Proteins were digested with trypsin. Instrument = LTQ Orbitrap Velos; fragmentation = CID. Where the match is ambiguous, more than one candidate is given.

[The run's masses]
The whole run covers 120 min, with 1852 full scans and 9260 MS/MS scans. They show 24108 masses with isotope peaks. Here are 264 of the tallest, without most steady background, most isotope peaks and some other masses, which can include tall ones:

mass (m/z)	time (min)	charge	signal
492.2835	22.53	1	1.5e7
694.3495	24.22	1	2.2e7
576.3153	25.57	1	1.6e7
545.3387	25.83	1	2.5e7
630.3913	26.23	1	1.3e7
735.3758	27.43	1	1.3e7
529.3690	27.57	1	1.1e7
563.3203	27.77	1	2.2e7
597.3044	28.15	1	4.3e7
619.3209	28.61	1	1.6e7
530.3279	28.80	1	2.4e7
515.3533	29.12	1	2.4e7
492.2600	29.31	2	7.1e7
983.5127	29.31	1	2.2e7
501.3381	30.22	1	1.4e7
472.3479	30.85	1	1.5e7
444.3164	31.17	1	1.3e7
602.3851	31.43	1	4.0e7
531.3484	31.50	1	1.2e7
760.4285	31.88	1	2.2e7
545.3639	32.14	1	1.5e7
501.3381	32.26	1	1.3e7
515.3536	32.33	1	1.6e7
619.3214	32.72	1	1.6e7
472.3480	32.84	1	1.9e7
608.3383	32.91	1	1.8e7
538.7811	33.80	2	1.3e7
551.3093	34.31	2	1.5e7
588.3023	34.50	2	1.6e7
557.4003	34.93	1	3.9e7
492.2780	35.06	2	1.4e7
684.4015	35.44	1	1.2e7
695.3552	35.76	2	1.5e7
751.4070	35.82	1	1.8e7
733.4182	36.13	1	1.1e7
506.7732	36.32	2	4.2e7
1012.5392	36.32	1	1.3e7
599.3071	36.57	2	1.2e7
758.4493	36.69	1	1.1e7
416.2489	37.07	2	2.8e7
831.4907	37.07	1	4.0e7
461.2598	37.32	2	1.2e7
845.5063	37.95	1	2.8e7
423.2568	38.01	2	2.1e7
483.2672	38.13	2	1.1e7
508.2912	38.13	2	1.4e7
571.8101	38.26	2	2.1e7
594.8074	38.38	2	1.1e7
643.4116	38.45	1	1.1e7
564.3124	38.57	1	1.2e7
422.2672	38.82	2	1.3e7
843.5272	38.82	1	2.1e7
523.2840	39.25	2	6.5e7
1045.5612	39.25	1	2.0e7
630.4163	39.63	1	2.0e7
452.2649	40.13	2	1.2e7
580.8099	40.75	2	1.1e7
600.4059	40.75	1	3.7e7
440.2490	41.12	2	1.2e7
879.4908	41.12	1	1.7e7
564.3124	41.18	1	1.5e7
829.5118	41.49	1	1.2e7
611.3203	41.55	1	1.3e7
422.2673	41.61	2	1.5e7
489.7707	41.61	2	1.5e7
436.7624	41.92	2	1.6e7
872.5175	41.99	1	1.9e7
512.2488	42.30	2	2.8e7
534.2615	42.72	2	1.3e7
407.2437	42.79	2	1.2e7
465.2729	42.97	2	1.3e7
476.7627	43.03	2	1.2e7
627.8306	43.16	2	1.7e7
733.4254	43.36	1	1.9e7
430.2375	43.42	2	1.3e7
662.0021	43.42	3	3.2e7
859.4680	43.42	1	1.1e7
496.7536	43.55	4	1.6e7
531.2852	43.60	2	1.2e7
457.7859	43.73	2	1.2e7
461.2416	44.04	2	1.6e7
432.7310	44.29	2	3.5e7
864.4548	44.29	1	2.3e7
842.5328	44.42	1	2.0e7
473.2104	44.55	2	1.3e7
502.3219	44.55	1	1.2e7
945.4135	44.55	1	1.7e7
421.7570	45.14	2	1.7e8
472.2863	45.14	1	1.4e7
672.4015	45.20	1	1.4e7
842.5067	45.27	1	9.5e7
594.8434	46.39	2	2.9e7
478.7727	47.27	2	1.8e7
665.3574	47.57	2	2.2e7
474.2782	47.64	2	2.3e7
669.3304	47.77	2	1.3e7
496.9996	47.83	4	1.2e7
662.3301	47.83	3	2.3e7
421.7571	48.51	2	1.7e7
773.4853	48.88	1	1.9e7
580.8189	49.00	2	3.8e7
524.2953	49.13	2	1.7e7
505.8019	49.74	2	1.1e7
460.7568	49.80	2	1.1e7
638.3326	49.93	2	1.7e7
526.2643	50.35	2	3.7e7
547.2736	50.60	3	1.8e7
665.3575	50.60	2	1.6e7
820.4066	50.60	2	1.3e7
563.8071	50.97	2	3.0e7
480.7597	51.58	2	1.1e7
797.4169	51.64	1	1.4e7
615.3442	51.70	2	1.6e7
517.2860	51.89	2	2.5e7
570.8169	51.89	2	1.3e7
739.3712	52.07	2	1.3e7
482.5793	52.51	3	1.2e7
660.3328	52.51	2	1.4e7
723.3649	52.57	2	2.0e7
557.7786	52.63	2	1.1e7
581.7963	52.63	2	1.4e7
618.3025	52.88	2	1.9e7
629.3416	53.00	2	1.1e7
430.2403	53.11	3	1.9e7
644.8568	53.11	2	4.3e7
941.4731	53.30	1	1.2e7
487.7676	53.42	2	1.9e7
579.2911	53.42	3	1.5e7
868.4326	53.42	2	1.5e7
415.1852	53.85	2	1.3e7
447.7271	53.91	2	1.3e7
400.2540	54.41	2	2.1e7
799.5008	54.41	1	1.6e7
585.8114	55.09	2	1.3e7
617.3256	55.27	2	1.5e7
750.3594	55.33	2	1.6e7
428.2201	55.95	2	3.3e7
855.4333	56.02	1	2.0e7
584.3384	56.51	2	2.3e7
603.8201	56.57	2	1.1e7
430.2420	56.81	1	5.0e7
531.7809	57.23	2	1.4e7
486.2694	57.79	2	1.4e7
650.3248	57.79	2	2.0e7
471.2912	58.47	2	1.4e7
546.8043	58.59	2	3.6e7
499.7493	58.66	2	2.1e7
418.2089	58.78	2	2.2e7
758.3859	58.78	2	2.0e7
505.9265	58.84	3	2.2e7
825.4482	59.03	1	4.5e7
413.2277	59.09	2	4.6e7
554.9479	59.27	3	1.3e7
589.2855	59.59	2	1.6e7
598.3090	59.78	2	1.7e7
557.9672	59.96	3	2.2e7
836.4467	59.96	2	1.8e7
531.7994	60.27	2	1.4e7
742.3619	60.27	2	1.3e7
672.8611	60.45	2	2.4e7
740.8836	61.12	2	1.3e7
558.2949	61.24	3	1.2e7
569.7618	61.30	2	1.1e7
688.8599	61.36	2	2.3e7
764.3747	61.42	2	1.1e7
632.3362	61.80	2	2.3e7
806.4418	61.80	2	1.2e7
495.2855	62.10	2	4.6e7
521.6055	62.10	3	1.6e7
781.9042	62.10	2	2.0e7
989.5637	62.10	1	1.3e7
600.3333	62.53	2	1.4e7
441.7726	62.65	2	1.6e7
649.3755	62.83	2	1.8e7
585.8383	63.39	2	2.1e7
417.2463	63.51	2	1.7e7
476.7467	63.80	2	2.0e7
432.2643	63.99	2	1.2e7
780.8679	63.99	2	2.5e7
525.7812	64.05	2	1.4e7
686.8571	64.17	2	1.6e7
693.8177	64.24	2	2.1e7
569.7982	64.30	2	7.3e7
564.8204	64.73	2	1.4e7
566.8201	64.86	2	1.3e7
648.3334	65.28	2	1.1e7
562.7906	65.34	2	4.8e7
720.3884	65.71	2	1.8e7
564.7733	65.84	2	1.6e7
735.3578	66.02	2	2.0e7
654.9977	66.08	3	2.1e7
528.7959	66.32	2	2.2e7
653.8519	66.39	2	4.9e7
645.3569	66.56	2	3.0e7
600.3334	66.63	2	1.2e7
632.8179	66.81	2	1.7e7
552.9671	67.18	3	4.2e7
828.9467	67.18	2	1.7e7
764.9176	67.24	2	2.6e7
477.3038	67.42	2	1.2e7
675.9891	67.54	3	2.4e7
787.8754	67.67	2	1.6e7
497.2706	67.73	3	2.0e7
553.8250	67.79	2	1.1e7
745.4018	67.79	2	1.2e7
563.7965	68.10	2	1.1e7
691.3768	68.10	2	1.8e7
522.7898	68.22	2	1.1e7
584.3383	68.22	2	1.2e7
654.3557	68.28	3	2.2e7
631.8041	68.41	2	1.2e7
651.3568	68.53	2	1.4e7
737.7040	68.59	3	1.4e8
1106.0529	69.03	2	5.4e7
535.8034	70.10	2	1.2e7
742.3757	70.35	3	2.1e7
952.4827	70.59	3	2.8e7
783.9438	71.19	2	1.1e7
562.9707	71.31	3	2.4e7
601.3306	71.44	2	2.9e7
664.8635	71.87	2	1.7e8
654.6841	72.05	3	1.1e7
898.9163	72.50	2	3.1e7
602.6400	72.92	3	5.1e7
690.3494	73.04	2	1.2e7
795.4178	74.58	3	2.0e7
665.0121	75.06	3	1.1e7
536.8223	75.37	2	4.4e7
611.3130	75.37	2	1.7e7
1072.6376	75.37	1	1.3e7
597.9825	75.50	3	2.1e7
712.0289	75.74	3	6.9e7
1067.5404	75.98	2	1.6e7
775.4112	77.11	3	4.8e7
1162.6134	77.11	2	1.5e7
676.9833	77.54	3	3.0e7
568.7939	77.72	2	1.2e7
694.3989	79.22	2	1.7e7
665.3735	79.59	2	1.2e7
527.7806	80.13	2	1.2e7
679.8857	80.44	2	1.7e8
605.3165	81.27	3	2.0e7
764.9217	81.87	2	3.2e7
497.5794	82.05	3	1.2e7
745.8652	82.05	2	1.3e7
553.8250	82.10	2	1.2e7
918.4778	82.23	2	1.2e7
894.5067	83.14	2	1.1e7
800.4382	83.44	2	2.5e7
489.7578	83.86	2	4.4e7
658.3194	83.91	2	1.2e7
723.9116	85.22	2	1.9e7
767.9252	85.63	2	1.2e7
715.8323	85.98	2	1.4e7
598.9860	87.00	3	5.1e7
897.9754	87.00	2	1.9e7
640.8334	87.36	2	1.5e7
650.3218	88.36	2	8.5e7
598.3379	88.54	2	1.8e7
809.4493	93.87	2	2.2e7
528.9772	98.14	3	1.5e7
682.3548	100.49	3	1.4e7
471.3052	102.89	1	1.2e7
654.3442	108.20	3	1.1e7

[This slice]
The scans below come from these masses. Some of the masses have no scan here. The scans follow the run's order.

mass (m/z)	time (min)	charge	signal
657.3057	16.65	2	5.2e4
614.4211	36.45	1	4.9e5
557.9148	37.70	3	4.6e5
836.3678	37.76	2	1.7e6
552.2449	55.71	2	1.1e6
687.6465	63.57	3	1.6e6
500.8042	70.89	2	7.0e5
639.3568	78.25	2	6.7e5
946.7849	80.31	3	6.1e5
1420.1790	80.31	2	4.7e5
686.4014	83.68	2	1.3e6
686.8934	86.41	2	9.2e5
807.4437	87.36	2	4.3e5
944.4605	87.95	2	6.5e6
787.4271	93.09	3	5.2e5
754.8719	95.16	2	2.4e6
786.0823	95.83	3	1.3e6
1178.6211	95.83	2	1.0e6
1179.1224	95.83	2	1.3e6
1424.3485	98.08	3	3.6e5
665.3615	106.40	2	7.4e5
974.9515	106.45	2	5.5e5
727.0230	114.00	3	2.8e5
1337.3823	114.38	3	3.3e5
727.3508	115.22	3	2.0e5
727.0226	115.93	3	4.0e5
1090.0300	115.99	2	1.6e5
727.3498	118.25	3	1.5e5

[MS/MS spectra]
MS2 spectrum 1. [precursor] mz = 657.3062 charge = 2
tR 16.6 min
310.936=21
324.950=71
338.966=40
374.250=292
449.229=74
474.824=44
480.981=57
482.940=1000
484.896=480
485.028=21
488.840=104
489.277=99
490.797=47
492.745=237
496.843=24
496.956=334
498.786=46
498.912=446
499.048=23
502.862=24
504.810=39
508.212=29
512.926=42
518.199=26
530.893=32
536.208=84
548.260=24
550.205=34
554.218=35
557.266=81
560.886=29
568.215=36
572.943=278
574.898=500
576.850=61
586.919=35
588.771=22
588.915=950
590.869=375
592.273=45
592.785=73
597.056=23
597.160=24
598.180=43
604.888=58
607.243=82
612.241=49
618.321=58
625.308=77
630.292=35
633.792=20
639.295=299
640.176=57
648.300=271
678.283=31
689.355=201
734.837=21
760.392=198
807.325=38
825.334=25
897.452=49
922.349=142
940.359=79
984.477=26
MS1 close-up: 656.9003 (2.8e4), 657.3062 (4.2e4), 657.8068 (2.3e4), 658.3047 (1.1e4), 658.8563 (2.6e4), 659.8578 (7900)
Call: EAESHAAEDKAR
How sure: almost certain
Ion assignments: 374.250 y3, 648.300 precursor-H2O++, 492.745 y9++, 689.355 y6, 760.392 y7, 922.349 b9-H2O, 489.277 y4, 536.208 b5-H2O, 607.243 b6-H2O, 557.266 y10++, 940.359 b9, 449.229 y8++, 592.785 y11++, 618.321 y5, 897.452 y8, 807.325 b8-H2O, 554.218 b5, 678.283 b7-H2O, 984.477 y9, 825.334 b8, 548.260 y10-H2O++

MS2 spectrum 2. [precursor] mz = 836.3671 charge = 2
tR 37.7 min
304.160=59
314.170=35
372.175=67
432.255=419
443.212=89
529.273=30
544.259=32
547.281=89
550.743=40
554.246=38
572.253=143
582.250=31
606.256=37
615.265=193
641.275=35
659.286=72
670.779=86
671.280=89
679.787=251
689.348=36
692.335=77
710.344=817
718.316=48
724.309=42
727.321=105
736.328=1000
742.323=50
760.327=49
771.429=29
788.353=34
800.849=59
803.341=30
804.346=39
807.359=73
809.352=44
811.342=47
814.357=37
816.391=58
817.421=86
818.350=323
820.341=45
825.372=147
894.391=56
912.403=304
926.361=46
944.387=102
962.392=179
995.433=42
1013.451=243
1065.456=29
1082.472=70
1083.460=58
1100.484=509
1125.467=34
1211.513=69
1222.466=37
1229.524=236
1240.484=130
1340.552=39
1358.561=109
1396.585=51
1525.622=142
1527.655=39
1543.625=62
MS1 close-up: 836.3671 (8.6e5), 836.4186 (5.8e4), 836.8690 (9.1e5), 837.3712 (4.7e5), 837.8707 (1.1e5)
Call: AQ(deam)IEESTSDYDREK
How sure: almost certain
Ion assignments: 736.328 y12++, 710.344 y5, 1100.484 y9, 432.255 y3, 912.403 y7, 679.787 y11++, 1013.451 y8, 1229.524 y10, 615.265 y10++, 962.392 b9, 825.372 y6, 572.253 b5, 1525.622 b13, 1240.484 b11, 1358.561 y11, 727.321 y12-H2O++, 944.387 b9-H2O, 547.281 y4, 443.212 b4, 671.280 y11-H2O++ M+1, 670.779 y11-H2O++, 692.335 y5-H2O, 807.359 y6-H2O, 659.286 b6, 1082.472 y9-H2O, 1211.513 y10-H2O, 372.175 internal Q(deam)IE, 800.849 y13++, 1083.460 y9-NH3, 894.391 y7-H2O, 1396.585 b12, 742.323 b7-H2O, 760.327 b7, 995.433 y8-H2O, 550.743 y9++, 1340.552 y11-H2O, 554.246 b5-H2O, 606.256 y10-H2O++, 1222.466 b11-H2O, 641.275 b6-H2O, 314.170 b3, 544.259 a5, 529.273 y4-H2O

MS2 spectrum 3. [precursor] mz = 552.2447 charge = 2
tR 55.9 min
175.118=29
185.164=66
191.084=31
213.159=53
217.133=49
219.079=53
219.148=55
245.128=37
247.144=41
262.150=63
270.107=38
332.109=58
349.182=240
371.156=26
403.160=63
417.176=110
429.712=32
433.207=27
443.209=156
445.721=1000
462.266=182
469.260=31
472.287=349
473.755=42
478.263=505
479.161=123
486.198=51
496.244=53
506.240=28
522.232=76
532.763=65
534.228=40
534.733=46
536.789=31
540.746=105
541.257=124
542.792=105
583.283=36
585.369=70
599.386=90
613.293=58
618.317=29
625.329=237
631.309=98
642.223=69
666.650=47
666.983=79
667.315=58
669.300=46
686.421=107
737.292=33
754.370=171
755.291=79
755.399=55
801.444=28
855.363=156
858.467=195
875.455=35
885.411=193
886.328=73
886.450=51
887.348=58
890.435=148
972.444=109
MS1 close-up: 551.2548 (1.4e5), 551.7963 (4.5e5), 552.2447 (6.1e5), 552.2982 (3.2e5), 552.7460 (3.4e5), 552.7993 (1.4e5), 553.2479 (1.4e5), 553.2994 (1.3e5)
Call: MSMEYLSSR
How sure: almost certain
Ion assignments: 349.182 y3, 625.329 y5, 885.411 y7, 462.266 y4, 754.370 y6, 443.209 y7++, 479.161 b4, 972.444 y8, 642.223 b5, 262.150 y2, 332.109 b3-H2O, 219.079 b2, 737.292 b6-H2O, 191.084 a2, 175.118 y1

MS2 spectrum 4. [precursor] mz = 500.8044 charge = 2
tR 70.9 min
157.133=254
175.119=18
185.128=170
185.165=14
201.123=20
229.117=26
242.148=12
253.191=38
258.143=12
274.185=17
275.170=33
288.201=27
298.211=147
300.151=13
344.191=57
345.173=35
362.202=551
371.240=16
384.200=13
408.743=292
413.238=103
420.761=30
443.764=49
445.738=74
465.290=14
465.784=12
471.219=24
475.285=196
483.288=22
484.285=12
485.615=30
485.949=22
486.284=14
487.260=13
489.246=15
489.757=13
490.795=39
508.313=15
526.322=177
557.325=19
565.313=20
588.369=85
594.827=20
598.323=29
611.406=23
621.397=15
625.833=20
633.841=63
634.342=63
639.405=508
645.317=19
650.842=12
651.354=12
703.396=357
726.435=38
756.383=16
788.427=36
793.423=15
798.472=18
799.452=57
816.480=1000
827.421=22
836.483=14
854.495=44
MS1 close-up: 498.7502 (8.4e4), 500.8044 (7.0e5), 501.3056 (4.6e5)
Call: AILDLISQK
How sure: almost certain
Ion assignments: 816.480 y7, 362.202 y3, 639.405 b6, 703.396 y6, 408.743 y7++, 157.133 a2, 475.285 y4, 526.322 b5, 185.128 b2, 298.211 b3, 413.238 b4, 588.369 y5, 799.452 y7-NH3, 344.191 y3-H2O, 854.495 b8, 726.435 b7, 345.173 y3-NH3, 275.170 y2, 229.117 internal LD, 611.406 a6, 201.123 internal IS, 798.472 y7-H2O, 621.397 b6-H2O, 508.313 b5-H2O, 836.483 b8-H2O, 465.290 y8++, 258.143 y2-NH3

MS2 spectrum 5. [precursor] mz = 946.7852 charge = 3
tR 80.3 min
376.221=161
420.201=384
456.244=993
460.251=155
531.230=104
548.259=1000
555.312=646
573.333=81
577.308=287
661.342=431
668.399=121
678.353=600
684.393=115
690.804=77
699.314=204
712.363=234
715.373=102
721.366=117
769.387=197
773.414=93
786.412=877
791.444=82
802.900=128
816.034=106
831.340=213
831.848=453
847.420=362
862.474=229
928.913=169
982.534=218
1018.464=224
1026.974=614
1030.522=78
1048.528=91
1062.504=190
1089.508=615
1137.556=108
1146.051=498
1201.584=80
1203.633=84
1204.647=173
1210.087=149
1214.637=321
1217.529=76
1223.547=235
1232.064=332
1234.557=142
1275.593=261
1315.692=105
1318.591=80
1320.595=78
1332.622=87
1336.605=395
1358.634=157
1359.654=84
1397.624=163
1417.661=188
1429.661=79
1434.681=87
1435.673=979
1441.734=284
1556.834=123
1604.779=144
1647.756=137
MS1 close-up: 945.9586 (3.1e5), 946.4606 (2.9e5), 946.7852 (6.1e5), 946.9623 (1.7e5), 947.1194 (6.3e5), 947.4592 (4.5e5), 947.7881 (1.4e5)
Call: VYLPQNAPVGSDTVYGDSQWLQMNR
How sure: highly likely
Ion assignments: 548.259 y4, 786.412 b7, 1026.974 y18++, 661.342 y5, 420.201 y3, 847.420 y6, 1232.064 y22++, 1441.734 b14, 1223.547 y22-NH3++, 1018.464 y18-NH3++, 982.534 b9, 699.314 y11++, 769.387 b7-NH3, 1062.504 y8, 928.913 y16++, 1397.624 y11, 376.221 b3, 1604.779 b15, 1234.557 y10, 531.230 y4-NH3, 715.373 b6, 690.804 y11-NH3++, 1217.529 y10-NH3

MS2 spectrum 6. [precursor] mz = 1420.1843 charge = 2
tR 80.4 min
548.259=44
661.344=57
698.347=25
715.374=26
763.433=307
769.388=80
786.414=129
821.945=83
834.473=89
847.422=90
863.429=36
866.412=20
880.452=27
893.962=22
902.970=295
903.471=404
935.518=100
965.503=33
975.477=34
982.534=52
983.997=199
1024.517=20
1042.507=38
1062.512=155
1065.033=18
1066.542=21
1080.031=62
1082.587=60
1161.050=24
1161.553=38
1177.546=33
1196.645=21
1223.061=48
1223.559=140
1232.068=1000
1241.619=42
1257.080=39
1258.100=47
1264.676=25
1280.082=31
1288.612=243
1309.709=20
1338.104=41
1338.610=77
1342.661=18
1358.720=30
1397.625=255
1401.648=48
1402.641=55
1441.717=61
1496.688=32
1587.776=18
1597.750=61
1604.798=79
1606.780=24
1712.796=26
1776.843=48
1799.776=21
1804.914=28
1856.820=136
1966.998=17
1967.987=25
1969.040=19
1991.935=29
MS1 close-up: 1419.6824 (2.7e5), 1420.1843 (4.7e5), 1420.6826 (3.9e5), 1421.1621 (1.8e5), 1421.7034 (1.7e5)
Call: VYLPQNAPVGSDTVYGDSQWLQMNR isolated at M+1
How sure: highly likely
Ion assignments: 1232.068 y22++, 1397.625 y11, 1288.612 y23++, 1062.512 y8, 1223.559 y22-NH3++, 1856.820 y16, 786.414 b7, 847.422 y6, 769.388 b7-NH3, 1604.798 b15, 1597.750 y13, 1441.717 b14, 661.344 y5, 982.534 b9, 1776.843 b17, 1223.061 y22-H2O++, 548.259 y4, 1241.619 b12, 975.477 y7, 1177.546 y9, 965.503 b9-NH3, 1496.688 y12, 1991.935 b19, 715.374 b6, 698.347 b6-NH3, 1587.776 b15-NH3, 1342.661 b13

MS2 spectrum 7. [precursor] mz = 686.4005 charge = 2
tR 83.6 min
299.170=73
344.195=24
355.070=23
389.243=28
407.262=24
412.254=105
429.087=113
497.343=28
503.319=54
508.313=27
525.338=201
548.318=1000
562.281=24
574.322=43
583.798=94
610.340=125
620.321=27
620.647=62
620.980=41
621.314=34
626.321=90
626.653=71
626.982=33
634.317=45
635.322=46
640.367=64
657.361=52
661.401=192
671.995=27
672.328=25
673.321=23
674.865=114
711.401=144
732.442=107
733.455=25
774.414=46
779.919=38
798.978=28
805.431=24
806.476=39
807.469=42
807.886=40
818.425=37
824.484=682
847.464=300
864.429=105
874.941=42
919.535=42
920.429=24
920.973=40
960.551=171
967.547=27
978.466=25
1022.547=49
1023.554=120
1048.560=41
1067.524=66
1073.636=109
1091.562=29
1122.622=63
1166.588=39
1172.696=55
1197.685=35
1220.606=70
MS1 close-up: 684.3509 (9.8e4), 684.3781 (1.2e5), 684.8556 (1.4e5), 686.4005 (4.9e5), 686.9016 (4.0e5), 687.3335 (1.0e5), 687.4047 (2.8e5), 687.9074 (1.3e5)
Call: AQVLIDALPYIR
How sure: almost certain
Ion assignments: 548.318 y4, 824.484 b8, 847.464 y7, 525.338 b5, 661.401 y5, 960.551 y8, 711.401 b7, 1073.636 y9, 732.442 y6, 412.254 b4, 299.170 b3, 640.367 b6, 1172.696 y10, 806.476 b8-H2O, 1197.685 b11, 497.343 a5, 508.313 b5-NH3

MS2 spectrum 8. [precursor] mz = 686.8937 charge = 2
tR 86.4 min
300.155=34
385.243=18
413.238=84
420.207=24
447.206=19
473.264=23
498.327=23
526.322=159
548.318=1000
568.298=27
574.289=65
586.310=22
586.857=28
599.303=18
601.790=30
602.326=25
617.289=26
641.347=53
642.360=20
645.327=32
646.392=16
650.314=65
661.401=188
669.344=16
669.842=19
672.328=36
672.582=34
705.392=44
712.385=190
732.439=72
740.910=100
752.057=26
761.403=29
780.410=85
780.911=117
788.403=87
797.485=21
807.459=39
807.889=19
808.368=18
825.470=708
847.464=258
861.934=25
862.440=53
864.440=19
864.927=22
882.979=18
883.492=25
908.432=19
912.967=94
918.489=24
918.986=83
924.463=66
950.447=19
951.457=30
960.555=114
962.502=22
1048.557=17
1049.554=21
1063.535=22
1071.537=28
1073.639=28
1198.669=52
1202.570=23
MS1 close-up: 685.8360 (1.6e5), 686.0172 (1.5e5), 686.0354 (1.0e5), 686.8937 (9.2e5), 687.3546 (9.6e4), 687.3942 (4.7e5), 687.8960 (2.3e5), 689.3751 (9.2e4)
Against scan 7, this peptide measures about 0.99 Da heavier. Shared peaks include that scan's y4, y5, y6, y7, y8 and y9. Moved by the same mass: scan 7's b3 to 300.155, b4 to 413.238, b5 to 526.322, b6 to 641.347, b7 to 712.385.
Call: AQ(deam)VLIDALPYIR
How sure: almost certain
Ion assignments: 548.318 y4, 825.470 b8, 847.464 y7, 712.385 b7, 661.401 y5, 526.322 b5, 960.555 y8, 413.238 b4, 732.439 y6, 641.347 b6, 1198.669 b11, 807.459 b8-H2O, 300.155 b3, 586.857 y10++, 1073.639 y9, 498.327 a5, 385.243 a4

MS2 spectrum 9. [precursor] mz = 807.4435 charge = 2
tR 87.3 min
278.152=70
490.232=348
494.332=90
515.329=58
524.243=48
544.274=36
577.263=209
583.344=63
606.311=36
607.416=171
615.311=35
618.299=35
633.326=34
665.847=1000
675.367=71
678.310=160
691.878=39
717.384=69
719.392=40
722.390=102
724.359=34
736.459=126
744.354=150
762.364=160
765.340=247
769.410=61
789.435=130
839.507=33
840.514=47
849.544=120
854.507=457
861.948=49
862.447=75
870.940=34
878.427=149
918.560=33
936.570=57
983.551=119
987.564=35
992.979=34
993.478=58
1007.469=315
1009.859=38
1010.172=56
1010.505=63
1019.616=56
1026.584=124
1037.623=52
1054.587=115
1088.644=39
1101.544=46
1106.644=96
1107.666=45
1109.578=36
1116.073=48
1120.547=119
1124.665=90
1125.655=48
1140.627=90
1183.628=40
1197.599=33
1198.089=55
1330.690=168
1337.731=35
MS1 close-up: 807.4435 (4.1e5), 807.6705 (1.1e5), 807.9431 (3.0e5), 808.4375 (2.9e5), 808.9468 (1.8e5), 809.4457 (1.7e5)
Call: LGLPLIEISTSPDMK
How sure: almost certain
Ion assignments: 665.847 y12++, 490.232 y4, 1007.469 y9, 765.340 y7, 577.263 y5, 607.416 b6, 1330.690 y12, 678.310 y6, 878.427 y8, 736.459 b7, 849.544 b8, 1120.547 y10, 722.390 y13++, 1106.644 b11-H2O, 494.332 b5, 278.152 y2, 936.570 b9, 1019.616 b10-H2O, 1037.623 b10, 918.560 b9-H2O

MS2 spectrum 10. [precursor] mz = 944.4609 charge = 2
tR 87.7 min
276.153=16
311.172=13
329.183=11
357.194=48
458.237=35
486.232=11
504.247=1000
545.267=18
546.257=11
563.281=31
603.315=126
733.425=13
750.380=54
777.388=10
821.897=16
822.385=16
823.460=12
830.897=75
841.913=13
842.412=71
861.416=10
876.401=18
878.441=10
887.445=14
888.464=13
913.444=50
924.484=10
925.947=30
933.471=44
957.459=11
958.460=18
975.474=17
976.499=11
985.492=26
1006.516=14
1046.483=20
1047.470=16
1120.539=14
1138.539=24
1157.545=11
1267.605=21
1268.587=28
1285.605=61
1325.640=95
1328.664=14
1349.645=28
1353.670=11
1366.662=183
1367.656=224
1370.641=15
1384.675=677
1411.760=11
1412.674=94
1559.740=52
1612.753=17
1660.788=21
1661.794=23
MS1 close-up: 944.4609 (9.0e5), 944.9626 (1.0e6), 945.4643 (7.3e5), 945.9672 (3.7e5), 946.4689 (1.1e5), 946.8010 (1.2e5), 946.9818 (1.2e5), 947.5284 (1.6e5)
Call: NLTFSPTDVYFVPMKE
How sure: almost certain
Ion assignments: 504.247 y4, 1384.675 b12, 1367.656 b12-NH3, 1366.662 b12-H2O, 603.315 y5, 1325.640 y11, 1412.674 y12, 830.897 y14++, 1285.605 b11, 750.380 y6, 1559.740 y13, 913.444 y7, 357.194 internal PMK, 458.237 b4-H2O, 563.281 b5, 1268.587 b11-NH3, 1138.539 b10, 1661.794 y14 M+1, 1267.605 b11-H2O, 1660.788 y14, 545.267 b5-H2O, 876.401 b8, 975.474 b9, 1612.753 b14, 276.153 y2, 822.385 y14-NH3++, 821.897 y14-H2O++, 887.445 y15++, 311.172 b3-H2O, 957.459 b9-H2O, 486.232 y4-H2O, 329.183 b3, 546.257 b5-NH3, 878.441 y15-H2O++

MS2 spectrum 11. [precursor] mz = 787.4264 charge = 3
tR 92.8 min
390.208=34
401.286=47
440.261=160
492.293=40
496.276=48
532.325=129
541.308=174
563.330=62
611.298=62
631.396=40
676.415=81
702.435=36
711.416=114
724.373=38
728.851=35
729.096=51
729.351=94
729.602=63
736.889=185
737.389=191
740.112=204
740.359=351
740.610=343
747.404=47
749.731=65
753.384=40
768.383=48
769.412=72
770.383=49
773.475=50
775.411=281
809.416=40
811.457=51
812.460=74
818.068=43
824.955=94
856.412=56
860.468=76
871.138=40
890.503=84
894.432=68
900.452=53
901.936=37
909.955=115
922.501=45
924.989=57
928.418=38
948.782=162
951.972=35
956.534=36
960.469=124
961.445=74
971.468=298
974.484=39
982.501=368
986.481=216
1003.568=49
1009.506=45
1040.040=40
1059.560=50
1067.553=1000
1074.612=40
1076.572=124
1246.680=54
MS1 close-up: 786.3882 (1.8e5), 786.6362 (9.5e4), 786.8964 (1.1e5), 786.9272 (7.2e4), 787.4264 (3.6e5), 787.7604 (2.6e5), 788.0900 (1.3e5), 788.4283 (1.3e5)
Call: IIGIDEAVGLDQTILGEEIHPK
How sure: highly likely
Ion assignments: 1067.553 y20++, 982.501 y18++, 775.411 y14++, 824.955 y15++, 860.468 y16++, 749.731 y21+++, 924.989 y17++, 1246.680 y11-H2O, 811.457 b8, 922.501 y8, 809.416 y7

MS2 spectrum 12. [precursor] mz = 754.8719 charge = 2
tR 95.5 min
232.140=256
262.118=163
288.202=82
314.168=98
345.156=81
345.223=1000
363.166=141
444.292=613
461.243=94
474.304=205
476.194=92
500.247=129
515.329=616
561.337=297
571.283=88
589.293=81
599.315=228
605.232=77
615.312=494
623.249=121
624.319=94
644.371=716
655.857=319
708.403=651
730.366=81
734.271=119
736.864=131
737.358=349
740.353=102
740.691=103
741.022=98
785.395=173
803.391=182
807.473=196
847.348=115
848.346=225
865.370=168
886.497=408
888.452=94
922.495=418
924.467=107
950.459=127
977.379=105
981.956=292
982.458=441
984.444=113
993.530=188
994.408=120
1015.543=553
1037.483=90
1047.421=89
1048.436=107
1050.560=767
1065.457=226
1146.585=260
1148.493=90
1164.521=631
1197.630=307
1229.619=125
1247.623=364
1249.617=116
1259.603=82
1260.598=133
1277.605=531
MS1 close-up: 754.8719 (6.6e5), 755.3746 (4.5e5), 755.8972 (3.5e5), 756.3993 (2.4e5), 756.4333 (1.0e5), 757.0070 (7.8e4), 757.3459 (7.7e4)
Call: FNTMEEIEAVIGR
How sure: almost certain
Ion assignments: 345.223 y3, 644.371 y6, 1164.521 b10, 515.329 y5, 444.292 y4, 1015.543 y9, 1277.605 b11, 615.312 y11-H2O++, 886.497 y8, 1247.623 y11, 1146.585 y10, 232.140 y2, 1065.457 b9, 848.346 b7-NH3, 865.370 b7, 262.118 b2, 363.166 b3, 1229.619 y11-H2O, 623.249 b5, 994.408 b8, 1249.617 a11, 1048.436 b9-NH3, 314.168 internal IEA, 624.319 y11++, 476.194 b4-H2O, 1259.603 b11-H2O, 345.156 b3-H2O, 605.232 b5-H2O

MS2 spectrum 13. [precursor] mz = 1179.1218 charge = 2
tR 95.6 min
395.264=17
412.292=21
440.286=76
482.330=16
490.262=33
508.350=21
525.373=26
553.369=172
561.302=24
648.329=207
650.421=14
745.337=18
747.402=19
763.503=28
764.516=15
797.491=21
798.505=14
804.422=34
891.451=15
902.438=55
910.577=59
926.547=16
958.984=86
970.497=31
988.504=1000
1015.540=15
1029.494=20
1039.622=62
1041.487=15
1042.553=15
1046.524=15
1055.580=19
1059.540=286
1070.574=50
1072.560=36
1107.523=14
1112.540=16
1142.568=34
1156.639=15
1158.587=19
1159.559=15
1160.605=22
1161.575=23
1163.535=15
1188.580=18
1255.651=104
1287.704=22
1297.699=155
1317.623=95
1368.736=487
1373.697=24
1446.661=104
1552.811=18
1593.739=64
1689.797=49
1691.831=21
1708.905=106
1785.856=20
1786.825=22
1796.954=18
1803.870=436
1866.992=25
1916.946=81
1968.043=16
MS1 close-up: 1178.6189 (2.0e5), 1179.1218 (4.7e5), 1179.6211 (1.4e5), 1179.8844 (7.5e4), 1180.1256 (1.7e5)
Call: AAALILPLFEEEAPSGVSATVDR isolated at M+1
How sure: almost certain
Ion assignments: 988.504 y10, 1368.736 b13, 1803.870 y17, 1059.540 y11, 648.329 y6, 553.369 b6, 1297.699 b12, 1708.905 b17, 1446.661 y14, 1317.623 y13, 958.984 y18++, 1916.946 y18, 440.286 b5, 1593.739 y15, 1039.622 b10, 910.577 b9, 902.438 y17++, 1689.797 y16-NH3, 804.422 y8, 490.262 y4, 970.497 y10-H2O, 763.503 b8, 525.373 a6, 1866.992 b19, 561.302 y5, 1786.825 y17-NH3, 412.292 a5, 1785.856 y17-H2O, 747.402 y7, 745.337 internal PLFEEE, 1188.580 y12, 1552.811 b15, 1968.043 b20, 1015.540 y19++, 891.451 y9, 650.421 b7

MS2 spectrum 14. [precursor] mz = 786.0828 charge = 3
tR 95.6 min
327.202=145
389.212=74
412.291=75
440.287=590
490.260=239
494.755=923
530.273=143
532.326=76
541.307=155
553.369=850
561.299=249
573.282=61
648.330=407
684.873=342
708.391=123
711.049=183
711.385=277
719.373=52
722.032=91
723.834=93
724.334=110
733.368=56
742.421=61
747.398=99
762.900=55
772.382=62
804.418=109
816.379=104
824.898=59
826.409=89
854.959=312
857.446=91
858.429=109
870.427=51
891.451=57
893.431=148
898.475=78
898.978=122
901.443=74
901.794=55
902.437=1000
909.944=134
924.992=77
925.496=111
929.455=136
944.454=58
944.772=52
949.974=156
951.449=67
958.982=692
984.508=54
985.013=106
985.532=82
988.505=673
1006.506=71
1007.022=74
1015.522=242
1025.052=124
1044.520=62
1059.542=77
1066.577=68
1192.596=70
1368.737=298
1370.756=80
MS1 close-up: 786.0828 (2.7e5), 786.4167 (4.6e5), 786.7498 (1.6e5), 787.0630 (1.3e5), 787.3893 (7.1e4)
Call: AAALILPLFEEEAPSGVSATVDR
How sure: almost certain
Ion assignments: 902.437 y17++, 494.755 y10++, 553.369 b6, 958.982 y18++, 988.505 y10, 440.287 b5, 648.330 y6, 1368.737 b13, 561.299 y5, 1015.522 y19++, 490.260 y4, 949.974 y18-H2O++, 893.431 y17-H2O++, 327.202 b4, 530.273 y11++, 724.334 y14++ M+1, 804.418 y8, 747.398 y7, 723.834 y14++, 1059.542 y11, 412.291 a5, 389.212 y3, 891.451 y9

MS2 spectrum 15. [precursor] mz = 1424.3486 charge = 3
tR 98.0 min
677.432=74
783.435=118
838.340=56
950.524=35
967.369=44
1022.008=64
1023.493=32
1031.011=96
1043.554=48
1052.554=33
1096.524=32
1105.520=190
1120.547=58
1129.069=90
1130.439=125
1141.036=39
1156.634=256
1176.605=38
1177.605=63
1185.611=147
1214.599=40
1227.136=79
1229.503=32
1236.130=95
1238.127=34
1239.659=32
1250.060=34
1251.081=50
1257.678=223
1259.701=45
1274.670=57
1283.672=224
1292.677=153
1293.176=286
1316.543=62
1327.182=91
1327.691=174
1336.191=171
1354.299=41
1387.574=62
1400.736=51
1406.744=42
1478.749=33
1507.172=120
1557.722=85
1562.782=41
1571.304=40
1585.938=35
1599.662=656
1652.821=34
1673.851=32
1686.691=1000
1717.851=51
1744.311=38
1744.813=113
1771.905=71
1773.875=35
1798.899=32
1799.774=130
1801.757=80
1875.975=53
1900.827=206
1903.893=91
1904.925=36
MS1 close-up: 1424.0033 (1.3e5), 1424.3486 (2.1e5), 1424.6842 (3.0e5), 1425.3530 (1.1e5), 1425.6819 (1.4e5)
Call: VLGEDRIPYITPCSQVMSAPVLTISPDASVYEAQDMMDK isolated at M+1
How sure: highly likely
Ion assignments: 1686.691 y15, 1599.662 y14, 1293.176 b24++ M+1, 1156.634 b10, 1283.672 b24-H2O++, 1257.678 b11, 1900.827 y17, 1105.520 y20++, 1327.691 b25-NH3++, 1336.191 b25++, 1292.677 b24++, 1185.611 b22++, 1799.774 y16, 1130.439 y9, 1507.172 y28++, 783.435 b7, 1744.813 y32++ M+1, 1031.011 b19++, 1236.130 b23++, 1327.182 b25-H2O++, 1129.069 b21++, 1557.722 y29++, 1227.136 b23-H2O++, 1771.905 b16, 1022.008 b19-H2O++, 1316.543 y11, 1387.574 y12, 1120.547 b21-NH3++, 838.340 y7, 1043.554 b9, 967.369 y8, 1141.036 y21++, 1744.311 y32++, 1176.605 b22-H2O++, 1250.060 y23++, 1229.503 y10, 1239.659 b11-H2O, 1096.524 y20-H2O++

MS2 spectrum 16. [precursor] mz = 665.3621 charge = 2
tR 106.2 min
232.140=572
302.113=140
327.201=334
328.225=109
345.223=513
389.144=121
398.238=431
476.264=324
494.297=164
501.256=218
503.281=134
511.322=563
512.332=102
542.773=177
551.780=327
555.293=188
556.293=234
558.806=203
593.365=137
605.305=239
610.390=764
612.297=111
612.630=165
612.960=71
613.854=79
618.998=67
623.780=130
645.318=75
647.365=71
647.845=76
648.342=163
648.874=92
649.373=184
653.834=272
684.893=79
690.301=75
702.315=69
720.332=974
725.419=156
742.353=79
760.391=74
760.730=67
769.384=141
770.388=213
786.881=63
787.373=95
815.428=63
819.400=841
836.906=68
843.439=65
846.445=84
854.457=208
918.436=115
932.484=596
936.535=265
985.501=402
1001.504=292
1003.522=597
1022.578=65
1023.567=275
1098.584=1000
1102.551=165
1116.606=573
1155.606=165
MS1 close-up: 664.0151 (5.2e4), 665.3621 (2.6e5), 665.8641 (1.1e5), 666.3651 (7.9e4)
Call: NVLALVDQ(deam)MIGR
How sure: almost certain
Ion assignments: 1098.584 b10, 720.332 y6, 819.400 y7, 610.390 b6, 1003.522 y9, 932.484 y8, 1116.606 y10, 232.140 y2, 511.322 b5, 345.223 y3, 398.238 b4, 985.501 b9, 327.201 b3, 476.264 y4, 605.305 y5, 854.457 b8, 558.806 y10++, 1155.606 b11, 494.297 b5-NH3, 725.419 b7, 593.365 b6-NH3, 702.315 y6-H2O

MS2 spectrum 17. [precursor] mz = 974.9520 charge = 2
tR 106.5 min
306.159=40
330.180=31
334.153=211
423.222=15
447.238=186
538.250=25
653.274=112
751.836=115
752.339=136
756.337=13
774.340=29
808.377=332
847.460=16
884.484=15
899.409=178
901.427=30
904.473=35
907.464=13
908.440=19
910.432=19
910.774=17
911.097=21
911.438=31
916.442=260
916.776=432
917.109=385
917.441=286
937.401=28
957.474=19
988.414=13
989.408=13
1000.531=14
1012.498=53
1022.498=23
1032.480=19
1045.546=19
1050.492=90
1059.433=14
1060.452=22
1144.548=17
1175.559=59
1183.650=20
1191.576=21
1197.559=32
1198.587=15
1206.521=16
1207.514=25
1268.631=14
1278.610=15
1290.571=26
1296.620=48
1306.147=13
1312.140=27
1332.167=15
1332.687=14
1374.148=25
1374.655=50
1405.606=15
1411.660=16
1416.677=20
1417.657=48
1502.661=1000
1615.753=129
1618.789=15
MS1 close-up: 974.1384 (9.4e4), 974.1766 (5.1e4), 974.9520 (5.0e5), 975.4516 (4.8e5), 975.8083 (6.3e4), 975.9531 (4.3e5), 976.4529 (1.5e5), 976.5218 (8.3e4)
Call: FWLPDDYIFVDDFEK
How sure: almost certain
Ion assignments: 1502.661 y12, 808.377 y13++, 334.153 b2, 447.238 b3, 899.409 y7, 752.339 y6, 1615.753 y13, 751.836 y12++, 653.274 y5, 1050.492 b8, 1175.559 y9, 1012.498 y8, 1296.620 b10, 306.159 a2, 1197.559 b9, 901.427 y14++, 774.340 b6, 937.401 b7, 1290.571 y10, 538.250 y4, 1022.498 a8, 1032.480 b8-H2O, 1411.660 b11, 1405.606 y11, 423.222 y3, 1278.610 b10-H2O, 1268.631 a10, 756.337 b6-H2O

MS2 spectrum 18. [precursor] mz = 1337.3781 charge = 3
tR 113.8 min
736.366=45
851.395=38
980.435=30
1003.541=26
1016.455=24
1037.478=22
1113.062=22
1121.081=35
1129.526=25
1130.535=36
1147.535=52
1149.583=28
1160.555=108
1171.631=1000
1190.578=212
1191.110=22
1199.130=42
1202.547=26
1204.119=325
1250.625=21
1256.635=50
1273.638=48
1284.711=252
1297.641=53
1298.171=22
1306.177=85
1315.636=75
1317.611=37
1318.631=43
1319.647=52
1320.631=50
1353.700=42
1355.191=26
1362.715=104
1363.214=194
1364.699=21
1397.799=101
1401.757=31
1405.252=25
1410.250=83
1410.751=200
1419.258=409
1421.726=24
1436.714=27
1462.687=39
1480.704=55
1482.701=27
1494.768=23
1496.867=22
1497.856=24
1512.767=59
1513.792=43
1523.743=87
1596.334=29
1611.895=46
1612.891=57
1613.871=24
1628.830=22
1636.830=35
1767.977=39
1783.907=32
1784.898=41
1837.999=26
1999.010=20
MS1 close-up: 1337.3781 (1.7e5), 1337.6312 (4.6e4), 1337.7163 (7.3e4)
Call: TGTVQGLEGTKNITNEELLELGVDVLIPAAIENQITSK isolated at M+2
How sure: about even
Ion assignments: 1171.631 y11, 1419.258 b27++, 1284.711 y12, 1410.751 b27-NH3++, 1363.214 b26++ M+1, 1362.715 b26++, 1397.799 y13, 1306.177 b25++, 1410.250 b27-H2O++, 1612.891 y15 M+1, 1256.635 b24++, 1611.895 y15, 1353.700 b26-H2O++, 1199.130 b23++, 1767.977 y17, 1121.081 b21++, 1149.583 b22++, 1003.541 y9, 1496.867 y14

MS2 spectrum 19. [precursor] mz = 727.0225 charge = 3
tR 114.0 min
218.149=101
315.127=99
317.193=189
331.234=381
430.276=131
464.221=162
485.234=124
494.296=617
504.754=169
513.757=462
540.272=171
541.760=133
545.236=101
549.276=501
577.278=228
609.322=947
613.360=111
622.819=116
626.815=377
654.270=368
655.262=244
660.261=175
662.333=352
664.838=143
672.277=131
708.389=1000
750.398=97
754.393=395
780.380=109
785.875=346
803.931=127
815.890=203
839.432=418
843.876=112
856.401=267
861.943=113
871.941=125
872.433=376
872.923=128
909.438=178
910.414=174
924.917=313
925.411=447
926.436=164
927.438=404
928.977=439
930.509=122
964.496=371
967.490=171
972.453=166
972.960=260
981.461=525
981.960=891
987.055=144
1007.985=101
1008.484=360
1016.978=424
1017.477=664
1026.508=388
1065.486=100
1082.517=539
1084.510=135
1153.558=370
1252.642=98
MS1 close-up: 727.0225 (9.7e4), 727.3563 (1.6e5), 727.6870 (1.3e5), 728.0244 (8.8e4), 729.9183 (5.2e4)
Call: EAQ(deam)ENVALAVADQMVDYLAK
How sure: more likely than not
Alternatives: EAQEN(deam)VALAVADQMVDYLAK [less likely]
Ion assignments, assuming the first: 708.389 y6, 609.322 y5, 494.296 y4, 1082.517 y9, 839.432 y7, 927.438 b9, 754.393 y14++, 1026.508 b10, 331.234 y3, 626.815 y11++, 1153.558 y10, 654.270 b6-H2O, 662.333 y12++, 856.401 b8, 655.262 b6-NH3, 577.278 y10++, 909.438 b9-H2O, 910.414 b9-NH3, 967.490 y8, 541.760 y9++, 672.277 b6, 803.931 y15++, 218.149 y2, 1065.486 y9-NH3, 315.127 internal ADQ

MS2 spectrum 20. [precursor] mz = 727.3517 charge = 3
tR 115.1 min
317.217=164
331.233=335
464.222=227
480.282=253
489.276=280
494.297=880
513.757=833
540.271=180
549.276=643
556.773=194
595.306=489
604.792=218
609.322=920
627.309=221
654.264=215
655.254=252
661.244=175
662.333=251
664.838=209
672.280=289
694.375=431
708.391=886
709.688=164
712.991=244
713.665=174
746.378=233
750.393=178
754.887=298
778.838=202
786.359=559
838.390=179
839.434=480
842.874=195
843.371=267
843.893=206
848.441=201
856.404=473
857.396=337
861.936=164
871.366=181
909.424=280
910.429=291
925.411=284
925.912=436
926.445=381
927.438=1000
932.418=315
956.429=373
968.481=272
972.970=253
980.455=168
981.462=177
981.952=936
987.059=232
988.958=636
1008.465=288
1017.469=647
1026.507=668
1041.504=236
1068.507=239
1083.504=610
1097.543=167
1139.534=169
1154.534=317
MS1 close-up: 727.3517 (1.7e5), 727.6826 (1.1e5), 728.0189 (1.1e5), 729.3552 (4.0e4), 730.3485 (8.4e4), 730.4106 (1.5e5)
Call: EAQ(deam)ENVALAVADQ(deam)MVDYLAK
How sure: about even
Alternatives: EAQEN(deam)VALAVADQ(deam)MVDYLAK [less likely]
Ion assignments, assuming the first: 927.438 b9, 609.322 y5, 708.391 y6, 494.297 y4, 1026.507 b10, 1083.504 y9, 839.434 y7, 856.404 b8, 331.233 y3, 1154.534 y10, 754.887 y14++, 910.429 b9-H2O M+1, 672.280 b6, 909.424 b9-H2O, 968.481 y8, 655.254 b6-NH3, 746.378 y14-NH3++, 627.309 y11++, 654.264 b6-H2O, 838.390 b8-H2O, 1097.543 b11

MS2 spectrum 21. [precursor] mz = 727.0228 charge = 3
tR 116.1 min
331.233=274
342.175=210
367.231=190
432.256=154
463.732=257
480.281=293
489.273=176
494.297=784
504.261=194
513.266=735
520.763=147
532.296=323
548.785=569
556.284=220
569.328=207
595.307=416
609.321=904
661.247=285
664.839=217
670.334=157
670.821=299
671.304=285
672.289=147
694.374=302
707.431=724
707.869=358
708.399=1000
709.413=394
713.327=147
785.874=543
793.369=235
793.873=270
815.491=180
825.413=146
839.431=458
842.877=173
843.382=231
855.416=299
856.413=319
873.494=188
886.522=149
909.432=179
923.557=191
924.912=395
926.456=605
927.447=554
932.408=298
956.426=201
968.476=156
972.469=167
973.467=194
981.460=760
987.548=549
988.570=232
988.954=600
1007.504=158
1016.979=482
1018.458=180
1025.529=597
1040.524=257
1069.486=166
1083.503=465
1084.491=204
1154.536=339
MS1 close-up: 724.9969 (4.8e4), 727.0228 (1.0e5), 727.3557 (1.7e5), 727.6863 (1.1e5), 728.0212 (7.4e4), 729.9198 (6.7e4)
Call: EAQENVALAVADQ(deam)MVDYLAK
How sure: almost certain
Ion assignments: 708.399 y6, 609.321 y5, 494.297 y4, 926.456 b9, 1025.529 b10, 1083.503 y9, 839.431 y7, 1154.536 y10, 856.413 b8 M+1, 855.416 b8, 671.304 b6, 331.233 y3, 909.432 b9-NH3, 1007.504 b10-H2O, 968.476 y8

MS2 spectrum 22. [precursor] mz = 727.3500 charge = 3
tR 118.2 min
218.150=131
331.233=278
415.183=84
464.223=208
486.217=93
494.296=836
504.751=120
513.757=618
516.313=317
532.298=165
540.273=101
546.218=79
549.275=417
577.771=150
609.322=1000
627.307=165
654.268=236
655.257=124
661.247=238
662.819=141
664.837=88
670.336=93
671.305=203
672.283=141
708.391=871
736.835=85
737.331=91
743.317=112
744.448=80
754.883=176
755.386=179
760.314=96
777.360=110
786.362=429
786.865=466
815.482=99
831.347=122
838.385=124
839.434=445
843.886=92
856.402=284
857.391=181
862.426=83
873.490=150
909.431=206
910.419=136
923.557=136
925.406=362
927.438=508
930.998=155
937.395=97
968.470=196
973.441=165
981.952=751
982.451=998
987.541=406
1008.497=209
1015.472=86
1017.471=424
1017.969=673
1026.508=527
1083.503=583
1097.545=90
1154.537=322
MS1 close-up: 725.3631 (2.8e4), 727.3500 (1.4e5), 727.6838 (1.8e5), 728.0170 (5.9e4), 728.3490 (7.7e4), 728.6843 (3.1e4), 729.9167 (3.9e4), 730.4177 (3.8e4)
Compared with scan 21, the neutral mass is about 0.98 Da heavier. Recurring here: scan 21's y3, y4, y5, y6, y7, y8, y9 and y10. Moved by the same mass: scan 21's b6 to 672.283, b8 to 856.402, b9 to 927.438, b10 to 1026.508.
Call: EAQ(deam)ENVALAVADQ(deam)MVDYLAK
How sure: more likely than not
Alternatives: EAQEN(deam)VALAVADQ(deam)MVDYLAK [less likely]
Ion assignments, assuming the first: 609.322 y5, 708.391 y6, 494.296 y4, 1083.503 y9, 1026.508 b10, 927.438 b9, 839.434 y7, 1154.537 y10, 856.402 b8, 331.233 y3, 654.268 b6-H2O, 1008.497 b10-H2O, 909.431 b9-H2O, 968.470 y8, 755.386 y14++ M+1, 754.883 y14++, 627.307 y11++, 577.771 y10++, 672.283 b6, 662.819 y12++, 910.419 b9-NH3, 218.150 y2, 655.257 b6-NH3, 838.385 b8-H2O, 743.317 b7, 1097.545 b11, 415.183 internal VADQ(deam)

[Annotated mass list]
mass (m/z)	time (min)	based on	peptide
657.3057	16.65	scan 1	EAESHAAEDKAR
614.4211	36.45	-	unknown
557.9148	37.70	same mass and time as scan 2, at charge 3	AQ(deam)IEESTSDYDREK
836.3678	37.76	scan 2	AQ(deam)IEESTSDYDREK
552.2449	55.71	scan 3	MSMEYLSSR
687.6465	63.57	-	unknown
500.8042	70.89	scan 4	AILDLISQK
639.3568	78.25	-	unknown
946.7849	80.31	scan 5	VYLPQNAPVGSDTVYGDSQWLQMNR
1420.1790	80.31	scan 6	VYLPQNAPVGSDTVYGDSQWLQMNR isolated at M+1
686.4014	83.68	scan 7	AQVLIDALPYIR
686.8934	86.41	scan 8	AQ(deam)VLIDALPYIR
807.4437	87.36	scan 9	LGLPLIEISTSPDMK
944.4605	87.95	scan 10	NLTFSPTDVYFVPMKE
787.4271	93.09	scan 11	IIGIDEAVGLDQTILGEEIHPK
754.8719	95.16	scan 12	FNTMEEIEAVIGR
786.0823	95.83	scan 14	AAALILPLFEEEAPSGVSATVDR
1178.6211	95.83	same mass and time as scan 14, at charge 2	AAALILPLFEEEAPSGVSATVDR
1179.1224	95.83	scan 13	AAALILPLFEEEAPSGVSATVDR isolated at M+1
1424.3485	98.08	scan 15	VLGEDRIPYITPCSQVMSAPVLTISPDASVYEAQDMMDK isolated at M+1
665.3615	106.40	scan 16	NVLALVDQ(deam)MIGR
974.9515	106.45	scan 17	FWLPDDYIFVDDFEK
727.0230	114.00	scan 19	EAQ(deam)ENVALAVADQMVDYLAK (site uncertain)
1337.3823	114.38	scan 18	TGTVQGLEGTKNITNEELLELGVDVLIPAAIENQITSK isolated at M+2 (uncertain)
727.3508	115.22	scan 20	EAQ(deam)ENVALAVADQ(deam)MVDYLAK (site uncertain)
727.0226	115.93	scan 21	EAQENVALAVADQ(deam)MVDYLAK
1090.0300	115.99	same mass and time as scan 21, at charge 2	EAQENVALAVADQ(deam)MVDYLAK
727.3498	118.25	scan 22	EAQ(deam)ENVALAVADQ(deam)MVDYLAK (site uncertain)